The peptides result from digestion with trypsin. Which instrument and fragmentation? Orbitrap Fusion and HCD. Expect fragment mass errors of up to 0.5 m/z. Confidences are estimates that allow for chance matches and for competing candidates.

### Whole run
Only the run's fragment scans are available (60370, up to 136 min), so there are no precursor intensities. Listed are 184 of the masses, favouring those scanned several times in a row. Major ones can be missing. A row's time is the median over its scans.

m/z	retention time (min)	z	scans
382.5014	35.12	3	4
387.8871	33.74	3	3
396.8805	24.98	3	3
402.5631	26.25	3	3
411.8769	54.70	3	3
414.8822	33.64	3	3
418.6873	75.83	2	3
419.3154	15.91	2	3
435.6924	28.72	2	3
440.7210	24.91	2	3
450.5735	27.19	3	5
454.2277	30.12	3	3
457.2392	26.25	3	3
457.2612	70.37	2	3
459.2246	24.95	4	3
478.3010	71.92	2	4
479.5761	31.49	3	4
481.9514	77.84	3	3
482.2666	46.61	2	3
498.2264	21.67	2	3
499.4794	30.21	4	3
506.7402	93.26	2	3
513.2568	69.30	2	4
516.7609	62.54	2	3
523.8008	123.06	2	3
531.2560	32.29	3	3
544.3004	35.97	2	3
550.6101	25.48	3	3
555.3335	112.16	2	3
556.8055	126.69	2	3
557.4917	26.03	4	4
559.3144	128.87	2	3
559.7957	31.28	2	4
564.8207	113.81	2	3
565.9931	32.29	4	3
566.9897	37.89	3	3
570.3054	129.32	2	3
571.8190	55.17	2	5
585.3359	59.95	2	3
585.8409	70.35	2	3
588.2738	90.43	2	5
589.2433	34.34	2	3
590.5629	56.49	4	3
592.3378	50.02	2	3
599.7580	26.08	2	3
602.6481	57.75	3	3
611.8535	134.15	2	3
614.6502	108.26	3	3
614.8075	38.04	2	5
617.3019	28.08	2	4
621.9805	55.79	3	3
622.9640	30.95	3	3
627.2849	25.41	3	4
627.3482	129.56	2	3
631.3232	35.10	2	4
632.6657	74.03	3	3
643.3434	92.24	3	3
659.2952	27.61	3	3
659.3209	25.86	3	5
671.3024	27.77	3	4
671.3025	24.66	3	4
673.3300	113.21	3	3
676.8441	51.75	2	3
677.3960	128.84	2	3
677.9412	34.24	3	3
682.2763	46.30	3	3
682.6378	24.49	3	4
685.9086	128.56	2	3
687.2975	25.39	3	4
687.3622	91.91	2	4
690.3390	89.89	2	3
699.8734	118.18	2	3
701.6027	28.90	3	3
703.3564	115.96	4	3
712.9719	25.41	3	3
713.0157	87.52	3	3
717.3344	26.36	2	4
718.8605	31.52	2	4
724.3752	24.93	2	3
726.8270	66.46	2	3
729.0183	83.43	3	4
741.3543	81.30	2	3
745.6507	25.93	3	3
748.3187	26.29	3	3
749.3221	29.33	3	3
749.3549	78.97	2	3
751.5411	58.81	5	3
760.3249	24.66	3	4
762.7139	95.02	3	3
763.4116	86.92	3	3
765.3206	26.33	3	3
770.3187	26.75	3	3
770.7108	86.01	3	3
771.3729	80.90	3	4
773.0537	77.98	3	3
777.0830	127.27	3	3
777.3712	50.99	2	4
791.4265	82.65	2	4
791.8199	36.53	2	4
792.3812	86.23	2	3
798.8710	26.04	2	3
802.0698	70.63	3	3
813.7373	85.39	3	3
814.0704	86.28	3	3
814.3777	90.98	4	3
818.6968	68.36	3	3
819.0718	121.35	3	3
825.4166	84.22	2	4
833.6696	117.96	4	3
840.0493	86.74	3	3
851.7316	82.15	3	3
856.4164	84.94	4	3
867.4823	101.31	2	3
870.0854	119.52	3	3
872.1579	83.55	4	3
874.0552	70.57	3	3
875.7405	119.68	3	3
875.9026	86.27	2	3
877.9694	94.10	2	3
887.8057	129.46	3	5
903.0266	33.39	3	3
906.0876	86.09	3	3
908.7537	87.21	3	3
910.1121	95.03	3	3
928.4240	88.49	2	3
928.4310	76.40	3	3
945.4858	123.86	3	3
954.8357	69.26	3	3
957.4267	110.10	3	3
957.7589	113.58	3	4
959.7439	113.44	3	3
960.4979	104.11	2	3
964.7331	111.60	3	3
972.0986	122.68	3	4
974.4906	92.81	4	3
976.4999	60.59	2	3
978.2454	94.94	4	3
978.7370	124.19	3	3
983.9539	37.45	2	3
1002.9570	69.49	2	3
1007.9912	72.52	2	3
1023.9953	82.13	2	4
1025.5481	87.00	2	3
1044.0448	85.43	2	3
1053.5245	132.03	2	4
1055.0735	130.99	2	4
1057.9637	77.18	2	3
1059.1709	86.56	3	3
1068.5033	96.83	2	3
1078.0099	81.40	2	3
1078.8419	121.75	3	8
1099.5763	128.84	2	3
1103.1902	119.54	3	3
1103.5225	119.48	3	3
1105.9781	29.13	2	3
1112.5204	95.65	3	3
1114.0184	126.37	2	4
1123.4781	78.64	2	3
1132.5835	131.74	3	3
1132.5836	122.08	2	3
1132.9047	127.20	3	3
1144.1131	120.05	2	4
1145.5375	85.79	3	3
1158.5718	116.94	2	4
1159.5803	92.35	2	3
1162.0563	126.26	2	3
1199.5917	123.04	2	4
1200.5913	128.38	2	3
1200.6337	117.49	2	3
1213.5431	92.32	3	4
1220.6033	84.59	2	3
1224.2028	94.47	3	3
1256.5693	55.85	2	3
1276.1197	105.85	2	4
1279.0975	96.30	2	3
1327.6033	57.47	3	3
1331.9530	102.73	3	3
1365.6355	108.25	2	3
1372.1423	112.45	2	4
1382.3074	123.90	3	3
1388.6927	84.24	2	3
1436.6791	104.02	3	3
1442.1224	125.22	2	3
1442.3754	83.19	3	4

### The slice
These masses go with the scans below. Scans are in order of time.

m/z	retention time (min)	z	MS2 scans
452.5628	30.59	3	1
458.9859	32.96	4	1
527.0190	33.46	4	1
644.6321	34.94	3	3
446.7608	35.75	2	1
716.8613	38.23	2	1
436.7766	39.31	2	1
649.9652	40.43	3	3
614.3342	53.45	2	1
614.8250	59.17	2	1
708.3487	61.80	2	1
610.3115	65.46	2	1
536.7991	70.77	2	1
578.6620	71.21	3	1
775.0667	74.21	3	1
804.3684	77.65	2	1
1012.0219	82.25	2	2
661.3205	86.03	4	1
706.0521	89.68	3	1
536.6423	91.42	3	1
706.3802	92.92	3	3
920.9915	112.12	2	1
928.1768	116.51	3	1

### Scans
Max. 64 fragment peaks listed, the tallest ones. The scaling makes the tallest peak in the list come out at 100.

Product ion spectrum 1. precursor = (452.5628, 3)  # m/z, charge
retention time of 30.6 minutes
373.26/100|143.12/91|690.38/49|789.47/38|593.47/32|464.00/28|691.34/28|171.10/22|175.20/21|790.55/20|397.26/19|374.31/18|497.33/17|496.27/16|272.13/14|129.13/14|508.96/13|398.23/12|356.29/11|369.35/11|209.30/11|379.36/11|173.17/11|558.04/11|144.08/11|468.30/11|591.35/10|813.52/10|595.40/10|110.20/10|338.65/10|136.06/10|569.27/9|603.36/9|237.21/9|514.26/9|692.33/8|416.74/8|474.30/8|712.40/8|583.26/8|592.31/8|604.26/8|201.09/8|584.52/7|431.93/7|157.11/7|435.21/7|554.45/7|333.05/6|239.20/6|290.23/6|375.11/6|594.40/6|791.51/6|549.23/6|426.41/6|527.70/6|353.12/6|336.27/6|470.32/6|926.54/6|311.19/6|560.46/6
Top hit: AVASTHVVCDPTR [90%]
Peak labels: imm H at 110.20; a2+ at 143.12; y1-H2O+ at 157.11; b2+ at 171.10; y1+ at 175.20; b4-H2O+ at 311.19; y3-NH3+ at 356.29; y3+ at 373.26; y3+ M+1 at 374.31; y8++ at 464.00; y4-H2O+ at 470.32; y9++ at 514.26; y10++ at 558.04; y11-H2O++ at 584.52; y5+ at 591.35; y11++ at 593.47; y6+ at 690.38; y6+ M+1 at 691.34; y7+ at 789.47; y7+ M+1 at 790.55; y8+ at 926.54

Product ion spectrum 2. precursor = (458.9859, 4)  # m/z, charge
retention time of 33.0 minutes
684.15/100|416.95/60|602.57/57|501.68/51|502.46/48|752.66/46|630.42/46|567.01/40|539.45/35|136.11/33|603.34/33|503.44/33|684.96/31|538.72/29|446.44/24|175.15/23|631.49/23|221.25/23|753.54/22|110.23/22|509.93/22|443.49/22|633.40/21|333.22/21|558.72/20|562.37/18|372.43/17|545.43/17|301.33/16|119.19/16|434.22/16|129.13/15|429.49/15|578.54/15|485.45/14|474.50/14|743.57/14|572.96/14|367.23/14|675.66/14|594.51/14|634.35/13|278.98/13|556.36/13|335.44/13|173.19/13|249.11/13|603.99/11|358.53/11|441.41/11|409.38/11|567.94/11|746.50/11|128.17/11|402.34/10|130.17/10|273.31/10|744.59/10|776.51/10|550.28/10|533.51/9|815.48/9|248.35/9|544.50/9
Top hit: VTQHYANADYLPQRR isolated at M+1 [99%]
Peak labels: imm H at 110.23; imm Y at 136.11; a2+ at 173.19; y1+ at 175.15; y5++ at 335.44; y6++ at 416.95; b8++ at 443.49; y7++ at 474.50; y8++ at 509.93; y4+ at 556.36; y9++ at 567.01; y10++ at 602.57; y11++ at 684.15; y12++ at 752.66; y6-NH3+ at 815.48

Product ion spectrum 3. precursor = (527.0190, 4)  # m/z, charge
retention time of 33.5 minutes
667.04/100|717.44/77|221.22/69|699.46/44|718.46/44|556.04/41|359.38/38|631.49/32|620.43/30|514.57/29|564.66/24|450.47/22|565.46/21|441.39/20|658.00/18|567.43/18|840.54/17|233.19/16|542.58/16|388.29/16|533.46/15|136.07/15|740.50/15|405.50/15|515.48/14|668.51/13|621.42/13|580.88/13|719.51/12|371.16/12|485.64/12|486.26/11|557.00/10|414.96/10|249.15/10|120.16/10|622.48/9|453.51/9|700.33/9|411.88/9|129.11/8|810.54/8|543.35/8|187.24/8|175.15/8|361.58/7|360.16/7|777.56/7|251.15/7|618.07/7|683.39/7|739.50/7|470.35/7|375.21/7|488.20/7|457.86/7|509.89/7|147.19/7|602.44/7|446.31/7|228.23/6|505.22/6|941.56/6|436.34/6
Top hit: LHHPAQGSAAGTPYPSSASLR [99%]
Peak labels: imm Y at 136.07; y1+ at 175.15; b2-H2O+ at 233.19; b2+ at 251.15; y7++ at 359.38; y3+ at 375.21; b3+ at 388.29; b8++ at 414.96; y4+ at 446.31; b9++ at 450.47; b11++ at 514.57; y5+ at 533.46; b12-H2O++ at 556.04; y6-H2O+ at 602.44; y6+ at 620.43; y6+ M+1 at 621.42; y7-H2O+ at 699.46; y7-H2O+ M+1 at 700.33; y7+ at 717.44; y7+ M+1 at 718.46

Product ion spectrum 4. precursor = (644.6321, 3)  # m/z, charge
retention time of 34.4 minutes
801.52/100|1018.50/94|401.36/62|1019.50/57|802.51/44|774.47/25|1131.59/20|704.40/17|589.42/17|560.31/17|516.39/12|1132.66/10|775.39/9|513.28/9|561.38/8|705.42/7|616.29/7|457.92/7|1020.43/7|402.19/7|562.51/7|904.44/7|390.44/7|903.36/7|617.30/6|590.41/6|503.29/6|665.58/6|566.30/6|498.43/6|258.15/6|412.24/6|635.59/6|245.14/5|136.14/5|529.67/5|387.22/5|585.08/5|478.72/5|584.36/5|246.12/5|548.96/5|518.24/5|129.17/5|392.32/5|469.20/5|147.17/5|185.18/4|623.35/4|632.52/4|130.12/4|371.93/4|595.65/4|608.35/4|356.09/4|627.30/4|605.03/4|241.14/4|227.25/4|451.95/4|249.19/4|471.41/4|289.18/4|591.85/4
Top hit: RTEEEEEDLPDAQTAAK [99%]
Peak labels: y1+ at 147.17; b3+ at 387.22; y4+ at 390.44; y8++ at 401.36; y9++ at 457.92; b4+ at 516.39; b9++ at 566.30; y6+ at 589.42; y6+ M+1 at 590.41; y7+ at 704.40; y7+ M+1 at 705.42; b6+ at 774.47; b6+ M+1 at 775.39; y8+ at 801.52; y8+ M+1 at 802.51; b8+ at 1018.50; b8+ M+1 at 1019.50; b9+ at 1131.59; b9+ M+1 at 1132.66

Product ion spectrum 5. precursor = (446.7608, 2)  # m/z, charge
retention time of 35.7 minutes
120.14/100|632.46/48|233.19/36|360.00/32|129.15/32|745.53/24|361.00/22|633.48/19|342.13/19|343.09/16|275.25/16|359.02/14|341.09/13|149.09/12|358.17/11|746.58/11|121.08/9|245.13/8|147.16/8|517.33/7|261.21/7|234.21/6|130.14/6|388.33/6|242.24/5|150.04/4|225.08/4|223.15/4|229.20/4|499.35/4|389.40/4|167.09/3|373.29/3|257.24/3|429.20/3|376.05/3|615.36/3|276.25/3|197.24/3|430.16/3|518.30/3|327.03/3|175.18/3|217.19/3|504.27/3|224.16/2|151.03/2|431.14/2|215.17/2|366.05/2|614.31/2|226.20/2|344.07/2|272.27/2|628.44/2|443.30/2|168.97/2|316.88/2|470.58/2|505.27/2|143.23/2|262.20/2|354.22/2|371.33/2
Top hit: FLDEIKK [98%]
Peak labels: y1-H2O+ at 129.15; y1+ at 147.16; a2+ at 233.19; y2-H2O+ at 257.24; b2+ at 261.21; y2+ at 275.25; b3-H2O+ at 358.17; y3-NH3+ at 371.33; y3+ at 388.33; y4-H2O+ at 499.35; b4+ at 505.27; y4+ at 517.33; y4+ M+1 at 518.30; y5-H2O+ at 614.31; y5-NH3+ at 615.36; y5+ at 632.46; y5+ M+1 at 633.48; y6+ at 745.53; y6+ M+1 at 746.58

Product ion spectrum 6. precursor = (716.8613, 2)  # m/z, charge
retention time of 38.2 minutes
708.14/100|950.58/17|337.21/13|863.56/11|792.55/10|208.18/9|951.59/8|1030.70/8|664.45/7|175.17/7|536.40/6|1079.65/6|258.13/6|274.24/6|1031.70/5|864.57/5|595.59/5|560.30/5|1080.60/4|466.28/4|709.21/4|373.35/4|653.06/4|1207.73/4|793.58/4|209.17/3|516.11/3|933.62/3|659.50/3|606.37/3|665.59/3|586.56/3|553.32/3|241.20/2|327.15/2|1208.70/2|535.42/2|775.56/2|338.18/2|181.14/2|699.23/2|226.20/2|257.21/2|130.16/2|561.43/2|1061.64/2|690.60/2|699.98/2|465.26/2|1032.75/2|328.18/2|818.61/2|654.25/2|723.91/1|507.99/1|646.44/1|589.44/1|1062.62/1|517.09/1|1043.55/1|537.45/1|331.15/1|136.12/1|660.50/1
Top hit: QPQESAQQYVVR [99%]
Peak labels: imm Y at 136.12; y1+ at 175.17; b2-H2O+ at 208.18; y2+ at 274.24; b3-NH3+ at 337.21; y3+ at 373.35; b4-NH3+ at 466.28; y4+ at 536.40; y4+ M+1 at 537.45; b5-NH3+ at 553.32; y11++ at 653.06; y5+ at 664.45; y5+ M+1 at 665.59; prec-H2O++ at 708.14; y6-NH3+ at 775.56; y6+ at 792.55; y6+ M+1 at 793.58; y7+ at 863.56; y7+ M+1 at 864.57; y8-NH3+ at 933.62; y8+ at 950.58; y8+ M+1 at 951.59; y9+ at 1079.65; y9+ M+1 at 1080.60; y10+ at 1207.73; y10+ M+1 at 1208.70

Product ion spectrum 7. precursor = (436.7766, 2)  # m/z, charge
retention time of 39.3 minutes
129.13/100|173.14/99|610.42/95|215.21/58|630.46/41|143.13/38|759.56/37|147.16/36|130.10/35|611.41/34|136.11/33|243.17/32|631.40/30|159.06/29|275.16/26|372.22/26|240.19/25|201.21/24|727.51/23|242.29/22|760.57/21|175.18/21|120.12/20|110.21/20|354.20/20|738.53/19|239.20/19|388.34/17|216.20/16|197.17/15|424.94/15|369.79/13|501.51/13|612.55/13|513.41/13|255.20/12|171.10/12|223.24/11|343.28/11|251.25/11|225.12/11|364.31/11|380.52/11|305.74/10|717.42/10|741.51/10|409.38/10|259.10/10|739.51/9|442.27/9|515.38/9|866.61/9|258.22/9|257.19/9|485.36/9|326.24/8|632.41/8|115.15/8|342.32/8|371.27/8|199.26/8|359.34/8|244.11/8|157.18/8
Top hit: LEEIIKK [99%]
Peak labels: y1-H2O+ at 129.13; y1+ at 147.16; a2+ at 215.21; b2-H2O+ at 225.12; b2+ at 243.17; y4++ at 251.25; y2-H2O+ at 257.19; y2-NH3+ at 258.22; y2+ at 275.16; b3-H2O+ at 354.20; b3+ at 372.22; y3+ at 388.34; b4+ at 485.36; y4+ at 501.51; y5+ at 630.46; y6-H2O+ at 741.51; y6+ at 759.56; y6+ M+1 at 760.57

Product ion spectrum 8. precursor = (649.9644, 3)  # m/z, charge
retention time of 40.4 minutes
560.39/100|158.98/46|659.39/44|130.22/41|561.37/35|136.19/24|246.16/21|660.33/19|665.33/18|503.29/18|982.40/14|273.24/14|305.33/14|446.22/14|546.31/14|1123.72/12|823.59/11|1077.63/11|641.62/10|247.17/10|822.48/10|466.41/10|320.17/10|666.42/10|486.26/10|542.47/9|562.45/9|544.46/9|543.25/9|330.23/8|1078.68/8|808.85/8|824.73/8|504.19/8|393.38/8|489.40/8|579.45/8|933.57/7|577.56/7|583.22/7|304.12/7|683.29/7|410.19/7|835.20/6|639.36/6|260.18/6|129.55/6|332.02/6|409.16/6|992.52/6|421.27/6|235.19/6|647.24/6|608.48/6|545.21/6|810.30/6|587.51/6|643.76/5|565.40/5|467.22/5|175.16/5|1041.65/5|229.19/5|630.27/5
Top hit: no confident match

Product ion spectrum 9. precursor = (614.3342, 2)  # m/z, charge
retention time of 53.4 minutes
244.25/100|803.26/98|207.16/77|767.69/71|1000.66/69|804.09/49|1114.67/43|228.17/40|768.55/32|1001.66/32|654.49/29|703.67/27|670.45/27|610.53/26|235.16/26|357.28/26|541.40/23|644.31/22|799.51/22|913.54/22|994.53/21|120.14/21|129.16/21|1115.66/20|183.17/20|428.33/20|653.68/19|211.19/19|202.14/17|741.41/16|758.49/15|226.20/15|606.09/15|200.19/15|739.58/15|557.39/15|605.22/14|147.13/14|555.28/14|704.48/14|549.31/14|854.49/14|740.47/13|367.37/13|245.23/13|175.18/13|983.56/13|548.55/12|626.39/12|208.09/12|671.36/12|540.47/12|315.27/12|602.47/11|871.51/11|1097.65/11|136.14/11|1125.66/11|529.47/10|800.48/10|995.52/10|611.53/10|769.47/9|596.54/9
Top hit: INSNEELALPK [99%]
Peak labels: y1-H2O+ at 129.16; y1+ at 147.13; a2+ at 200.19; b2-NH3+ at 211.19; y2-H2O+ at 226.20; b2+ at 228.17; y2+ at 244.25; b3+ at 315.27; y3+ at 357.28; y4+ at 428.33; y5+ at 541.40; prec-H2O++ at 605.22; y6+ at 670.45; y6+ M+1 at 671.36; y7+ at 799.51; b8-NH3+ at 854.49; b8+ at 871.51; y8+ at 913.54; y9-NH3+ at 983.56; y9+ at 1000.66; y9+ M+1 at 1001.66; y10+ at 1114.67; y10+ M+1 at 1115.66

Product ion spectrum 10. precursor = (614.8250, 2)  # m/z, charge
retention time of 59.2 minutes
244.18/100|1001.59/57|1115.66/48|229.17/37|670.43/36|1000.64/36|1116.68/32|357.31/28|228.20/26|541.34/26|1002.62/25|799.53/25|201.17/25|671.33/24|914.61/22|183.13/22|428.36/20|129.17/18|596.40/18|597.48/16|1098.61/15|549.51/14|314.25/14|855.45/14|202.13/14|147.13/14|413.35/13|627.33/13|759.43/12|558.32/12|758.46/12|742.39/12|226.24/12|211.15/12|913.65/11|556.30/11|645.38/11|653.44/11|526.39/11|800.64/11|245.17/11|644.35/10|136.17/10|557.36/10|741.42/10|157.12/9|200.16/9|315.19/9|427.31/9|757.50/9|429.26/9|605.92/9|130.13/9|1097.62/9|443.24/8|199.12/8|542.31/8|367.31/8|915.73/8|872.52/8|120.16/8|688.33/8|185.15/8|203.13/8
Relative to scan 9, the neutral mass is about 0.98 Da heavier. The peaks in common include that scan's b2+, b3+, y1+, y2+, y3+, y4+, y6+ and y7+.
Top hit: INSN(+0.98)EELALPK [80%]; alternatively IN(+0.98)SNEELALPK [10%]
These differ only in where the modification sits.
Peak labels for the leading candidate: y1-H2O+ at 129.17; y1+ at 147.13; a2+ at 200.16; b2-NH3+ at 211.15; y2-H2O+ at 226.24; b2+ at 228.20; y2+ at 244.18; b3+ at 315.19; y3+ at 357.31; y4+ at 428.36; y5+ or b5-H2O+ at 541.34; y10++ at 558.32; prec-H2O++ at 605.92; y6-NH3+ at 653.44; y6+ at 670.43; b6+ at 688.33; y7+ at 799.53; y7+ M+1 at 800.64; b8-NH3+ at 855.45; b8+ at 872.52; y8+ at 914.61; y8+ M+1 at 915.73; y9+ at 1001.59; y9+ M+1 at 1002.62; y10-H2O+ at 1097.62; y10-NH3+ at 1098.61; y10+ at 1115.66; y10+ M+1 at 1116.68

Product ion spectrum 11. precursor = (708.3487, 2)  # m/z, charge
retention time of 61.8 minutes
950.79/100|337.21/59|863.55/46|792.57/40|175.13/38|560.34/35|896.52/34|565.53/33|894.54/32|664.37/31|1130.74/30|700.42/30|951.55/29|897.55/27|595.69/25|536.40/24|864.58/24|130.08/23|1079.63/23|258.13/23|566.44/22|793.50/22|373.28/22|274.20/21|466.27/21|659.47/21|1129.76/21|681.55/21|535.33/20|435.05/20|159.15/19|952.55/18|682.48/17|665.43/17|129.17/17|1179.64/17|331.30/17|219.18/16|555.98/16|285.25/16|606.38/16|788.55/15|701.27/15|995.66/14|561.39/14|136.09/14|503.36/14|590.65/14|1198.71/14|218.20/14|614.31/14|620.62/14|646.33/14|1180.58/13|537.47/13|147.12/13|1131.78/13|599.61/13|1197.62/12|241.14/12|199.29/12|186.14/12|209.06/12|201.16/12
Compared with scan 6, the neutral mass is about 17.03 Da lighter. Shared peaks include that scan's y2+, y3+, y4+, y5+, y6+, y7+, y8+ and y9+.
Top hit: (-17.03)-QPQESAQQYVVR [99%]
Peak labels: imm Y at 136.09; y1+ at 175.13; b2+ at 209.06; y2+ at 274.20; b3+ at 337.21; y3+ at 373.28; b4+ at 466.27; b5-H2O+ at 535.33; y4+ at 536.40; b6-H2O+ at 606.38; y5+ at 664.37; y5+ M+1 at 665.43; y6+ at 792.57; y6+ M+1 at 793.50; y7+ at 863.55; y7+ M+1 at 864.58; y8+ at 950.79; y9+ at 1079.63

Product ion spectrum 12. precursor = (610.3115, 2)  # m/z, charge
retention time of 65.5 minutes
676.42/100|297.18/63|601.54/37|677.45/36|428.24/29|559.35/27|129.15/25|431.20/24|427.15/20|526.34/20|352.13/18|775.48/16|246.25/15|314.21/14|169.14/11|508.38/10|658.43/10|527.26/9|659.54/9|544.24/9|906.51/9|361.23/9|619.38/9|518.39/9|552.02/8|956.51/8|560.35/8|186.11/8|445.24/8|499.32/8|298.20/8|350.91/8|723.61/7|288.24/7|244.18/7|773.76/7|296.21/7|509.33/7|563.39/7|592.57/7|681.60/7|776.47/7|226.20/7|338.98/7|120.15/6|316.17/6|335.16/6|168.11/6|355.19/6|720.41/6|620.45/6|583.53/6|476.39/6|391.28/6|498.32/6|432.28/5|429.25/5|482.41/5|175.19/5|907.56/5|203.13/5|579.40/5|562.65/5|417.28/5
Top hit: QGQMVPAFDKV [99%]
Peak labels: imm F at 120.15; b2-H2O+ at 168.11; b2-NH3+ at 169.14; b2+ at 186.11; y2+ at 246.25; b3-H2O+ at 296.21; b3-NH3+ at 297.18; b3+ at 314.21; y3+ at 361.23; a4+ at 417.28; b4-H2O+ at 427.15; b4-NH3+ at 428.24; b4-NH3+ M+1 at 429.25; b4+ at 445.24; y4+ at 508.38; b5-H2O+ at 526.34; b5+ at 544.24; b10++ at 552.02; y5+ at 579.40; prec-H2O++ at 601.54; y6-H2O+ at 658.43; y6+ at 676.42; y6+ M+1 at 677.45; y7+ at 775.48; y7+ M+1 at 776.47; y8+ at 906.51; y8+ M+1 at 907.56; b9-H2O+ at 956.51

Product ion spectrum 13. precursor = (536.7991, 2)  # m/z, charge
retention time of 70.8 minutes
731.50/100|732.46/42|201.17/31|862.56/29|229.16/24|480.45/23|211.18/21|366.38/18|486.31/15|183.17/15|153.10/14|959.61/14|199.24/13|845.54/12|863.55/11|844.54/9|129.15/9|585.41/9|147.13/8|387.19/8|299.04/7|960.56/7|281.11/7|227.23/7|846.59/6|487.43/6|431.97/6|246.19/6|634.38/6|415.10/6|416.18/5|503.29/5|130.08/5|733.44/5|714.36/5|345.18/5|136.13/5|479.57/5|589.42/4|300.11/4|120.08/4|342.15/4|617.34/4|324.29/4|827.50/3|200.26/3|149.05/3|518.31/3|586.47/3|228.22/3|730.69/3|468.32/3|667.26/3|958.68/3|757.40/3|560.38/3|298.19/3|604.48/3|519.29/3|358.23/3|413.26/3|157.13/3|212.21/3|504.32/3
Top hit: LPMPAM(+15.99)AVVK [99%]
Peak labels: y1-H2O+ at 129.15; y1+ at 147.13; a2+ at 183.17; b2+ at 211.18; y2-NH3+ at 229.16; y2+ at 246.19; b3-H2O+ at 324.29; y7++ at 366.38; y9++ at 480.45; y6+ at 634.38; y7+ at 731.50; y7+ M+1 at 732.46; b8+ at 827.50; y8-H2O+ at 844.54; y8-NH3+ at 845.54; y8-NH3+ M+1 at 846.59; y8+ at 862.56; y8+ M+1 at 863.55; y9+ at 959.61; y9+ M+1 at 960.56

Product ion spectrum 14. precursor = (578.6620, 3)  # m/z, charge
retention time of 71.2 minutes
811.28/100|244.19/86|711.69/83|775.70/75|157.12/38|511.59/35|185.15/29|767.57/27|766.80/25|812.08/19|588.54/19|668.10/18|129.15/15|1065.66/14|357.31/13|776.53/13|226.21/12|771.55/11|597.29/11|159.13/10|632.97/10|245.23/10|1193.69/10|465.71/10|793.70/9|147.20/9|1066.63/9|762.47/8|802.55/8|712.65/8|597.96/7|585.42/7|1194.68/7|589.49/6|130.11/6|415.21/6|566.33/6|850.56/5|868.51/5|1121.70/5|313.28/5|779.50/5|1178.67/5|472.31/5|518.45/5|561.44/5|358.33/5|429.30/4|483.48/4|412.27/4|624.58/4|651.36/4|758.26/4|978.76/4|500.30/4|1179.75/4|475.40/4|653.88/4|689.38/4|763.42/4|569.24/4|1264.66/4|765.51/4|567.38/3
Top hit: IAQSGRPGPVWIDIPK [60%]; alternatively LAQSGRPGPVWIDIPK [35%]
Mass alone cannot separate the I and L versions.
Peak labels for the leading candidate: y1-H2O+ at 129.15; y1+ at 147.20; a2+ at 157.12; imm W at 159.13; b2+ at 185.15; y2-H2O+ at 226.21; y2+ at 244.19; b3+ at 313.28; y3+ at 357.31; y3+ M+1 at 358.33; a5+ at 429.30; y4+ at 472.31; y10++ at 561.44; b11-H2O++ at 566.33; y5+ at 585.42; y12++ at 668.10; b13++ at 689.38; y13++ at 711.69; b8+ at 767.57; y6+ at 771.55; y14++ at 775.70; y15++ at 811.28; y10+ at 1121.70

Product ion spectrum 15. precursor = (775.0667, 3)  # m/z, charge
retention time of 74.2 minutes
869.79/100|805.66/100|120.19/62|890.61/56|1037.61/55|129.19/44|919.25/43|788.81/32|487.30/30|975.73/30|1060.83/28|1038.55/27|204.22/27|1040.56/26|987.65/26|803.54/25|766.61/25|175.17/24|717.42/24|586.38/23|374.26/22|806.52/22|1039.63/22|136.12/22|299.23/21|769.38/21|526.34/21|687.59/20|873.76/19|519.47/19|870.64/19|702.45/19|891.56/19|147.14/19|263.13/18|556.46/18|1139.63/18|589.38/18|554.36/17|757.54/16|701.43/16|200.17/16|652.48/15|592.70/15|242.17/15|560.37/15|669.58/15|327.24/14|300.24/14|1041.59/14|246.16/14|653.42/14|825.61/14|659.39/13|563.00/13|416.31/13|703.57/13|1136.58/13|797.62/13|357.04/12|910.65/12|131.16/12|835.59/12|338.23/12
Top hit: ACAQLVKPGGDVFFSTLNRN[+0.9840]GK [85%]
Peak labels: imm F at 120.19; y1-H2O+ at 129.19; y1+ or a2+ at 147.14; b2+ at 175.17; y2+ at 204.22; b3+ at 246.16; b4+ at 374.26; b5+ at 487.30; y9++ at 519.47; b6+ at 586.38; y5+ at 589.38; y6+ at 702.45; b14++ or y20+++ at 717.42; prec-H2O+++ at 769.38; y7+ at 803.54; y15++ at 805.66; y16++ at 869.79; y8+ at 890.61; y8+ M+1 at 891.56; y17++ at 919.25; y18++ at 975.73; y9+ at 1037.61; y9+ M+1 at 1038.55; b11+ at 1040.56; b11+ M+1 at 1041.59; b20++ at 1060.83; b12+ at 1139.63

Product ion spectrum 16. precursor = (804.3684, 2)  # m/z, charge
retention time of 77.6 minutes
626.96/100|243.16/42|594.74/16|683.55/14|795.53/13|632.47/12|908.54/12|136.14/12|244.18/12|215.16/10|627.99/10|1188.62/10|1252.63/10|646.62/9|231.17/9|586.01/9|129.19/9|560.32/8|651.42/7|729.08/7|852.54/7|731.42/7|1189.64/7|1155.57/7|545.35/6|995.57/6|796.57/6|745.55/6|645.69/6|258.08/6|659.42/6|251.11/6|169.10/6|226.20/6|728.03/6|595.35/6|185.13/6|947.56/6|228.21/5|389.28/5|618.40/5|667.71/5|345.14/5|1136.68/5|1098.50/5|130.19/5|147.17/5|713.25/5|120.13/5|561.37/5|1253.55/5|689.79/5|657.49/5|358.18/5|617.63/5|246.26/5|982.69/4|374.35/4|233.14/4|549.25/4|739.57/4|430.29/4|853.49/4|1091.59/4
Top hit: IEIPGCSLCM[+15.9949]GNQAR [90%]
Peak labels: a2+ at 215.16; b2-NH3+ at 226.20; y2-H2O+ at 228.21; b2+ at 243.16; y2+ at 246.26; y3+ at 374.35; y5+ at 545.35; b6-H2O+ at 595.35; y12++ at 626.96; y13++ at 683.55; y8+ at 908.54; y9+ at 995.57; y10+ at 1098.50; y11+ at 1155.57; y12+ at 1252.63; y12+ M+1 at 1253.55

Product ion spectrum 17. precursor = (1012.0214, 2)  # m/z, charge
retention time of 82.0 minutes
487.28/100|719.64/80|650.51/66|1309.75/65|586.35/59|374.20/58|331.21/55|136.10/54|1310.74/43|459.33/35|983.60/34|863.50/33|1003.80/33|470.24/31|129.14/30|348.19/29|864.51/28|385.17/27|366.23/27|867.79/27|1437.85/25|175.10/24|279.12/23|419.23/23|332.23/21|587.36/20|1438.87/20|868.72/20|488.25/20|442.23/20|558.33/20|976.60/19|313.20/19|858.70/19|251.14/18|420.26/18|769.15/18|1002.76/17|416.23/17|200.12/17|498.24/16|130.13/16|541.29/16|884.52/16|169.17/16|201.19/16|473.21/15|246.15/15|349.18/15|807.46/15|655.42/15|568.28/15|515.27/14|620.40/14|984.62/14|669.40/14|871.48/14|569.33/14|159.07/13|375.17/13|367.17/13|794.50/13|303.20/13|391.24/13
Relative to scan 15, the neutral mass is about 300.15 Da lighter. Recurring here: that scan's b3+, b4+, b5+ and b6+. Moved by the same mass, divided by the ion's charge: scan 15's y15++ to 655.42 (y12++ here), y16++ to 719.64 (y13++ here), y17++ to 769.15 (y14++ here).
Top hit: ACAQLVKPGGDVFFSTLNR [90%]
Peak labels: b2+ or y1+ at 175.10; b3+ at 246.15; b4+ at 374.20; b4+ M+1 at 375.17; y3-NH3+ at 385.17; a5+ at 459.33; b5-NH3+ at 470.24; b5+ at 487.28; b5+ M+1 at 488.25; a6+ at 558.33; b6-H2O+ at 568.28; b6+ at 586.35; b6+ M+1 at 587.36; y12++ at 655.42; y13++ at 719.64; y14++ at 769.15; b8-NH3+ at 794.50; y7+ at 884.52; y18++ at 976.60; y8+ at 983.60; y8+ M+1 at 984.62; y12+ at 1309.75; y12+ M+1 at 1310.74; y13+ at 1437.85; y13+ M+1 at 1438.87

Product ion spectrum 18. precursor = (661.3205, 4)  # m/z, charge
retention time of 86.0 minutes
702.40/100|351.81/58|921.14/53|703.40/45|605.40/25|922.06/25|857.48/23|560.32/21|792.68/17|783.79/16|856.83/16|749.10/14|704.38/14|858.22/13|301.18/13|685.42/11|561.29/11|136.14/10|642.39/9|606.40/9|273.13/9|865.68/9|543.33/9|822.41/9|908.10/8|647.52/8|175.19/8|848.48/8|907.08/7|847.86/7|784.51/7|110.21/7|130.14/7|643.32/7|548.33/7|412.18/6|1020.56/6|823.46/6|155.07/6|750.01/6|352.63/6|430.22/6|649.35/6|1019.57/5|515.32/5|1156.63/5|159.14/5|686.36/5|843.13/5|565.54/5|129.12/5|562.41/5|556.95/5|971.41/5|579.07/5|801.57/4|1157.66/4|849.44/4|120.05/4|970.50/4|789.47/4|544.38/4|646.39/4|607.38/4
Top hit: ESGSGPSTDTLSAASLPWPPGSSQLGR [90%]; alternatively HYEIVFMVHPDQSEQVPGMIER isolated at M+1 [5%]
The fragments do not clearly separate these candidates.
Peak labels for the leading candidate: imm W at 159.14; y1+ at 175.19; b6+ at 515.32; y5+ at 560.32; y5+ M+1 at 561.29; y6+ at 647.52; b8-H2O+ at 685.42; y8+ at 801.57; b19++ at 921.14

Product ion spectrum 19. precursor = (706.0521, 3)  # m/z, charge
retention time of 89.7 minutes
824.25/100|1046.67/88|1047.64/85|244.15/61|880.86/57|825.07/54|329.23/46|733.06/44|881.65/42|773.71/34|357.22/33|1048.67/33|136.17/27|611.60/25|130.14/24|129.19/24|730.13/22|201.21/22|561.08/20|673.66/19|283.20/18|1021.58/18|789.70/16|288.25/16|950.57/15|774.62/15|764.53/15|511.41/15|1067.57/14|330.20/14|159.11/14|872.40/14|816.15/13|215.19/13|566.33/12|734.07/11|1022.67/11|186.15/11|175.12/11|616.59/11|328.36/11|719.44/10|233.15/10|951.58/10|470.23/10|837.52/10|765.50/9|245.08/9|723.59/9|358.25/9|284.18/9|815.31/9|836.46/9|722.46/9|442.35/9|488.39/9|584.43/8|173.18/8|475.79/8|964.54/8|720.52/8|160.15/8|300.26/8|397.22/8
Top hit: AGDIITSLNGKPLNSFAELR [99%]
Peak labels: b2+ at 129.19; y1+ at 175.12; b3+ at 244.15; y2+ at 288.25; a4+ at 329.23; b4+ at 357.22; b4+ M+1 at 358.25; a5+ at 442.35; b5+ or y4-H2O+ at 470.23; y4+ at 488.39; b12++ at 584.43; y11++ at 616.59; y12++ at 673.66; y6+ at 722.46; y13++ at 730.13; y14++ at 773.71; y15++ at 824.25; y7+ at 836.46; y16++ at 880.86; y9+ at 1046.67

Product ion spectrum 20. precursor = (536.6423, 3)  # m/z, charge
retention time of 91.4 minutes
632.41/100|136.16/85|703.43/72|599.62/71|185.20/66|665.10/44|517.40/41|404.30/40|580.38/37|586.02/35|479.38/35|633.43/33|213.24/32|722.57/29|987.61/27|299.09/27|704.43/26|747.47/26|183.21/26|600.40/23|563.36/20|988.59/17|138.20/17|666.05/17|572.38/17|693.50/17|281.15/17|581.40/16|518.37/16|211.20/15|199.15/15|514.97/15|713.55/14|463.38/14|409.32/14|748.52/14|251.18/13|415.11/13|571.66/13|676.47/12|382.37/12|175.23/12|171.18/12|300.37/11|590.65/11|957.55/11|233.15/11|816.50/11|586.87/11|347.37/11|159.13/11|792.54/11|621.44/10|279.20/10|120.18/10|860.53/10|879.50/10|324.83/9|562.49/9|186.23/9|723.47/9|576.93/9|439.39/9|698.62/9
Top hit: IVPTPIGNLADITQR [99%]
Peak labels: y1+ at 175.23; a2+ at 185.20; b2+ at 213.24; y3+ at 404.30; y4+ at 517.40; y4+ M+1 at 518.37; y11++ at 599.62; b6+ at 621.44; y5+ at 632.41; y5+ M+1 at 633.43; y13++ at 698.62; y6+ at 703.43; y6+ M+1 at 704.43; b8+ at 792.54; y7+ at 816.50; y9+ at 987.61; y9+ M+1 at 988.59

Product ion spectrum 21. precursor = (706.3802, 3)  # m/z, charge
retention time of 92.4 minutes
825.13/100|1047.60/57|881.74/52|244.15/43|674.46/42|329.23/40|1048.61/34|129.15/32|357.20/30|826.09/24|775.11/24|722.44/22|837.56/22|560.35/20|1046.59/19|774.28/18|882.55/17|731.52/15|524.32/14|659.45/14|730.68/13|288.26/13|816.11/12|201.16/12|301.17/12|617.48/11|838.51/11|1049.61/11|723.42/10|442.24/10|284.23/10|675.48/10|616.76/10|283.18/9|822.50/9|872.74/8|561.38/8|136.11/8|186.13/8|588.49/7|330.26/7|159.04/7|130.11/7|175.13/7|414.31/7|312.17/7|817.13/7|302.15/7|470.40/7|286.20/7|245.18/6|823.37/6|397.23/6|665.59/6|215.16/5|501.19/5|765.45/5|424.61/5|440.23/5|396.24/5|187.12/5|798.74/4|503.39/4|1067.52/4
Compared with scan 19, the neutral mass is about 0.98 Da heavier. Shared peaks include scan 19's b2+, b3+, b4+, y1+, y2+, y6+ and y11++.
Top hit: AGDIITSLNGKPLN(+0.98)SFAELR [95%]
Peak labels: b2+ at 129.15; y1+ at 175.13; b3+ at 244.15; y2+ at 288.26; a4+ at 329.23; b4+ at 357.20; y9++ at 524.32; y10++ at 588.49; y11++ at 616.76; y6+ at 722.44; y6+ M+1 at 723.42; y13++ at 730.68; y14++ at 774.28; y7+ at 837.56; y7+ M+1 at 838.51; y9+ at 1047.60; y9+ M+1 at 1048.61

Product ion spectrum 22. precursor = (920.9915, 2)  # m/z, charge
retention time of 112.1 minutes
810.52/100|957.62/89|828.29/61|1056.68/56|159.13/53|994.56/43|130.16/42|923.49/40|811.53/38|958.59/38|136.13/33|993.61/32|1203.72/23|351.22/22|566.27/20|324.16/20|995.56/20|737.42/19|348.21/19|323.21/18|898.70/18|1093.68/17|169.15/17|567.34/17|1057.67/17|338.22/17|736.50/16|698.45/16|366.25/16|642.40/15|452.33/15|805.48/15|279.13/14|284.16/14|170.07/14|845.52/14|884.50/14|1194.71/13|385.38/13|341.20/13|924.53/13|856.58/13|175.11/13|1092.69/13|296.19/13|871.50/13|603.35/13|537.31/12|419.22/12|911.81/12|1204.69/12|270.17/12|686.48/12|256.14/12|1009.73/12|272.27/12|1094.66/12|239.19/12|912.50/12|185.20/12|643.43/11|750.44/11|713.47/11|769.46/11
Top hit: WPGPVTFVFPAPATTPR [99%]
Peak labels: y1+ at 175.11; a2+ at 256.14; y2+ at 272.27; b2+ at 284.16; b3-H2O+ at 323.21; b3+ at 341.20; b5+ at 537.31; y6+ at 642.40; y7+ at 713.47; y8+ at 810.52; y8+ M+1 at 811.53; y16++ at 828.29; b8+ at 884.50; y9+ at 957.62; y9+ M+1 at 958.59; y10+ at 1056.68; y10+ M+1 at 1057.67; y11+ at 1203.72; y11+ M+1 at 1204.69

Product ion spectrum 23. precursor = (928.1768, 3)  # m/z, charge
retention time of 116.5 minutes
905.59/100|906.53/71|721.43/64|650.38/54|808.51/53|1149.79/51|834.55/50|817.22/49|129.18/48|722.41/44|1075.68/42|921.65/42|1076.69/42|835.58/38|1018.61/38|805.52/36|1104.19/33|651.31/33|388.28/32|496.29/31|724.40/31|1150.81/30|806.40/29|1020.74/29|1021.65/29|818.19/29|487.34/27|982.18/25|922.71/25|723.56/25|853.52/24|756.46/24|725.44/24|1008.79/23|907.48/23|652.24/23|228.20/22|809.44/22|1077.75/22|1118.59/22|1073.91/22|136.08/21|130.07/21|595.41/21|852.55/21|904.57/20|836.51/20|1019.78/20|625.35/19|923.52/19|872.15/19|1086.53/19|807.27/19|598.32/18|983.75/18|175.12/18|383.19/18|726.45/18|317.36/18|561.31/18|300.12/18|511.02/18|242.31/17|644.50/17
Top hit: unidentified

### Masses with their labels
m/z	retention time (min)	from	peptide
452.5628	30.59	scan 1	AVASTHVVCDPTR
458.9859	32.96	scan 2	VTQHYANADYLPQRR isolated at M+1
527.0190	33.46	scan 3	LHHPAQGSAAGTPYPSSASLR
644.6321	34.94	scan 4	RTEEEEEDLPDAQTAAK
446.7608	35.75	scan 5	FLDEIKK
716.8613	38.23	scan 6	QPQESAQQYVVR
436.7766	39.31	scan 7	LEEIIKK
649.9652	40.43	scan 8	unknown
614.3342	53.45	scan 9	INSNEELALPK
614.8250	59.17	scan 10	INSN(+0.98)EELALPK (site uncertain)
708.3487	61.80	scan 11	(-17.03)-QPQESAQQYVVR
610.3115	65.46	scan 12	QGQMVPAFDKV
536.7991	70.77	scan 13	LPMPAM(+15.99)AVVK
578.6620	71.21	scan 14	IAQSGRPGPVWIDIPK (I or L uncertain)
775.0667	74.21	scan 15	ACAQLVKPGGDVFFSTLNRN[+0.9840]GK
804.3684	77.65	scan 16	IEIPGCSLCM[+15.9949]GNQAR
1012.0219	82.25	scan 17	ACAQLVKPGGDVFFSTLNR
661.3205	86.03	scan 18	ESGSGPSTDTLSAASLPWPPGSSQLGR
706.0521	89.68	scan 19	AGDIITSLNGKPLNSFAELR
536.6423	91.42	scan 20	IVPTPIGNLADITQR
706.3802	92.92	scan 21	AGDIITSLNGKPLN(+0.98)SFAELR
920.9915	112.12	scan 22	WPGPVTFVFPAPATTPR
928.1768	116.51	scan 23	unknown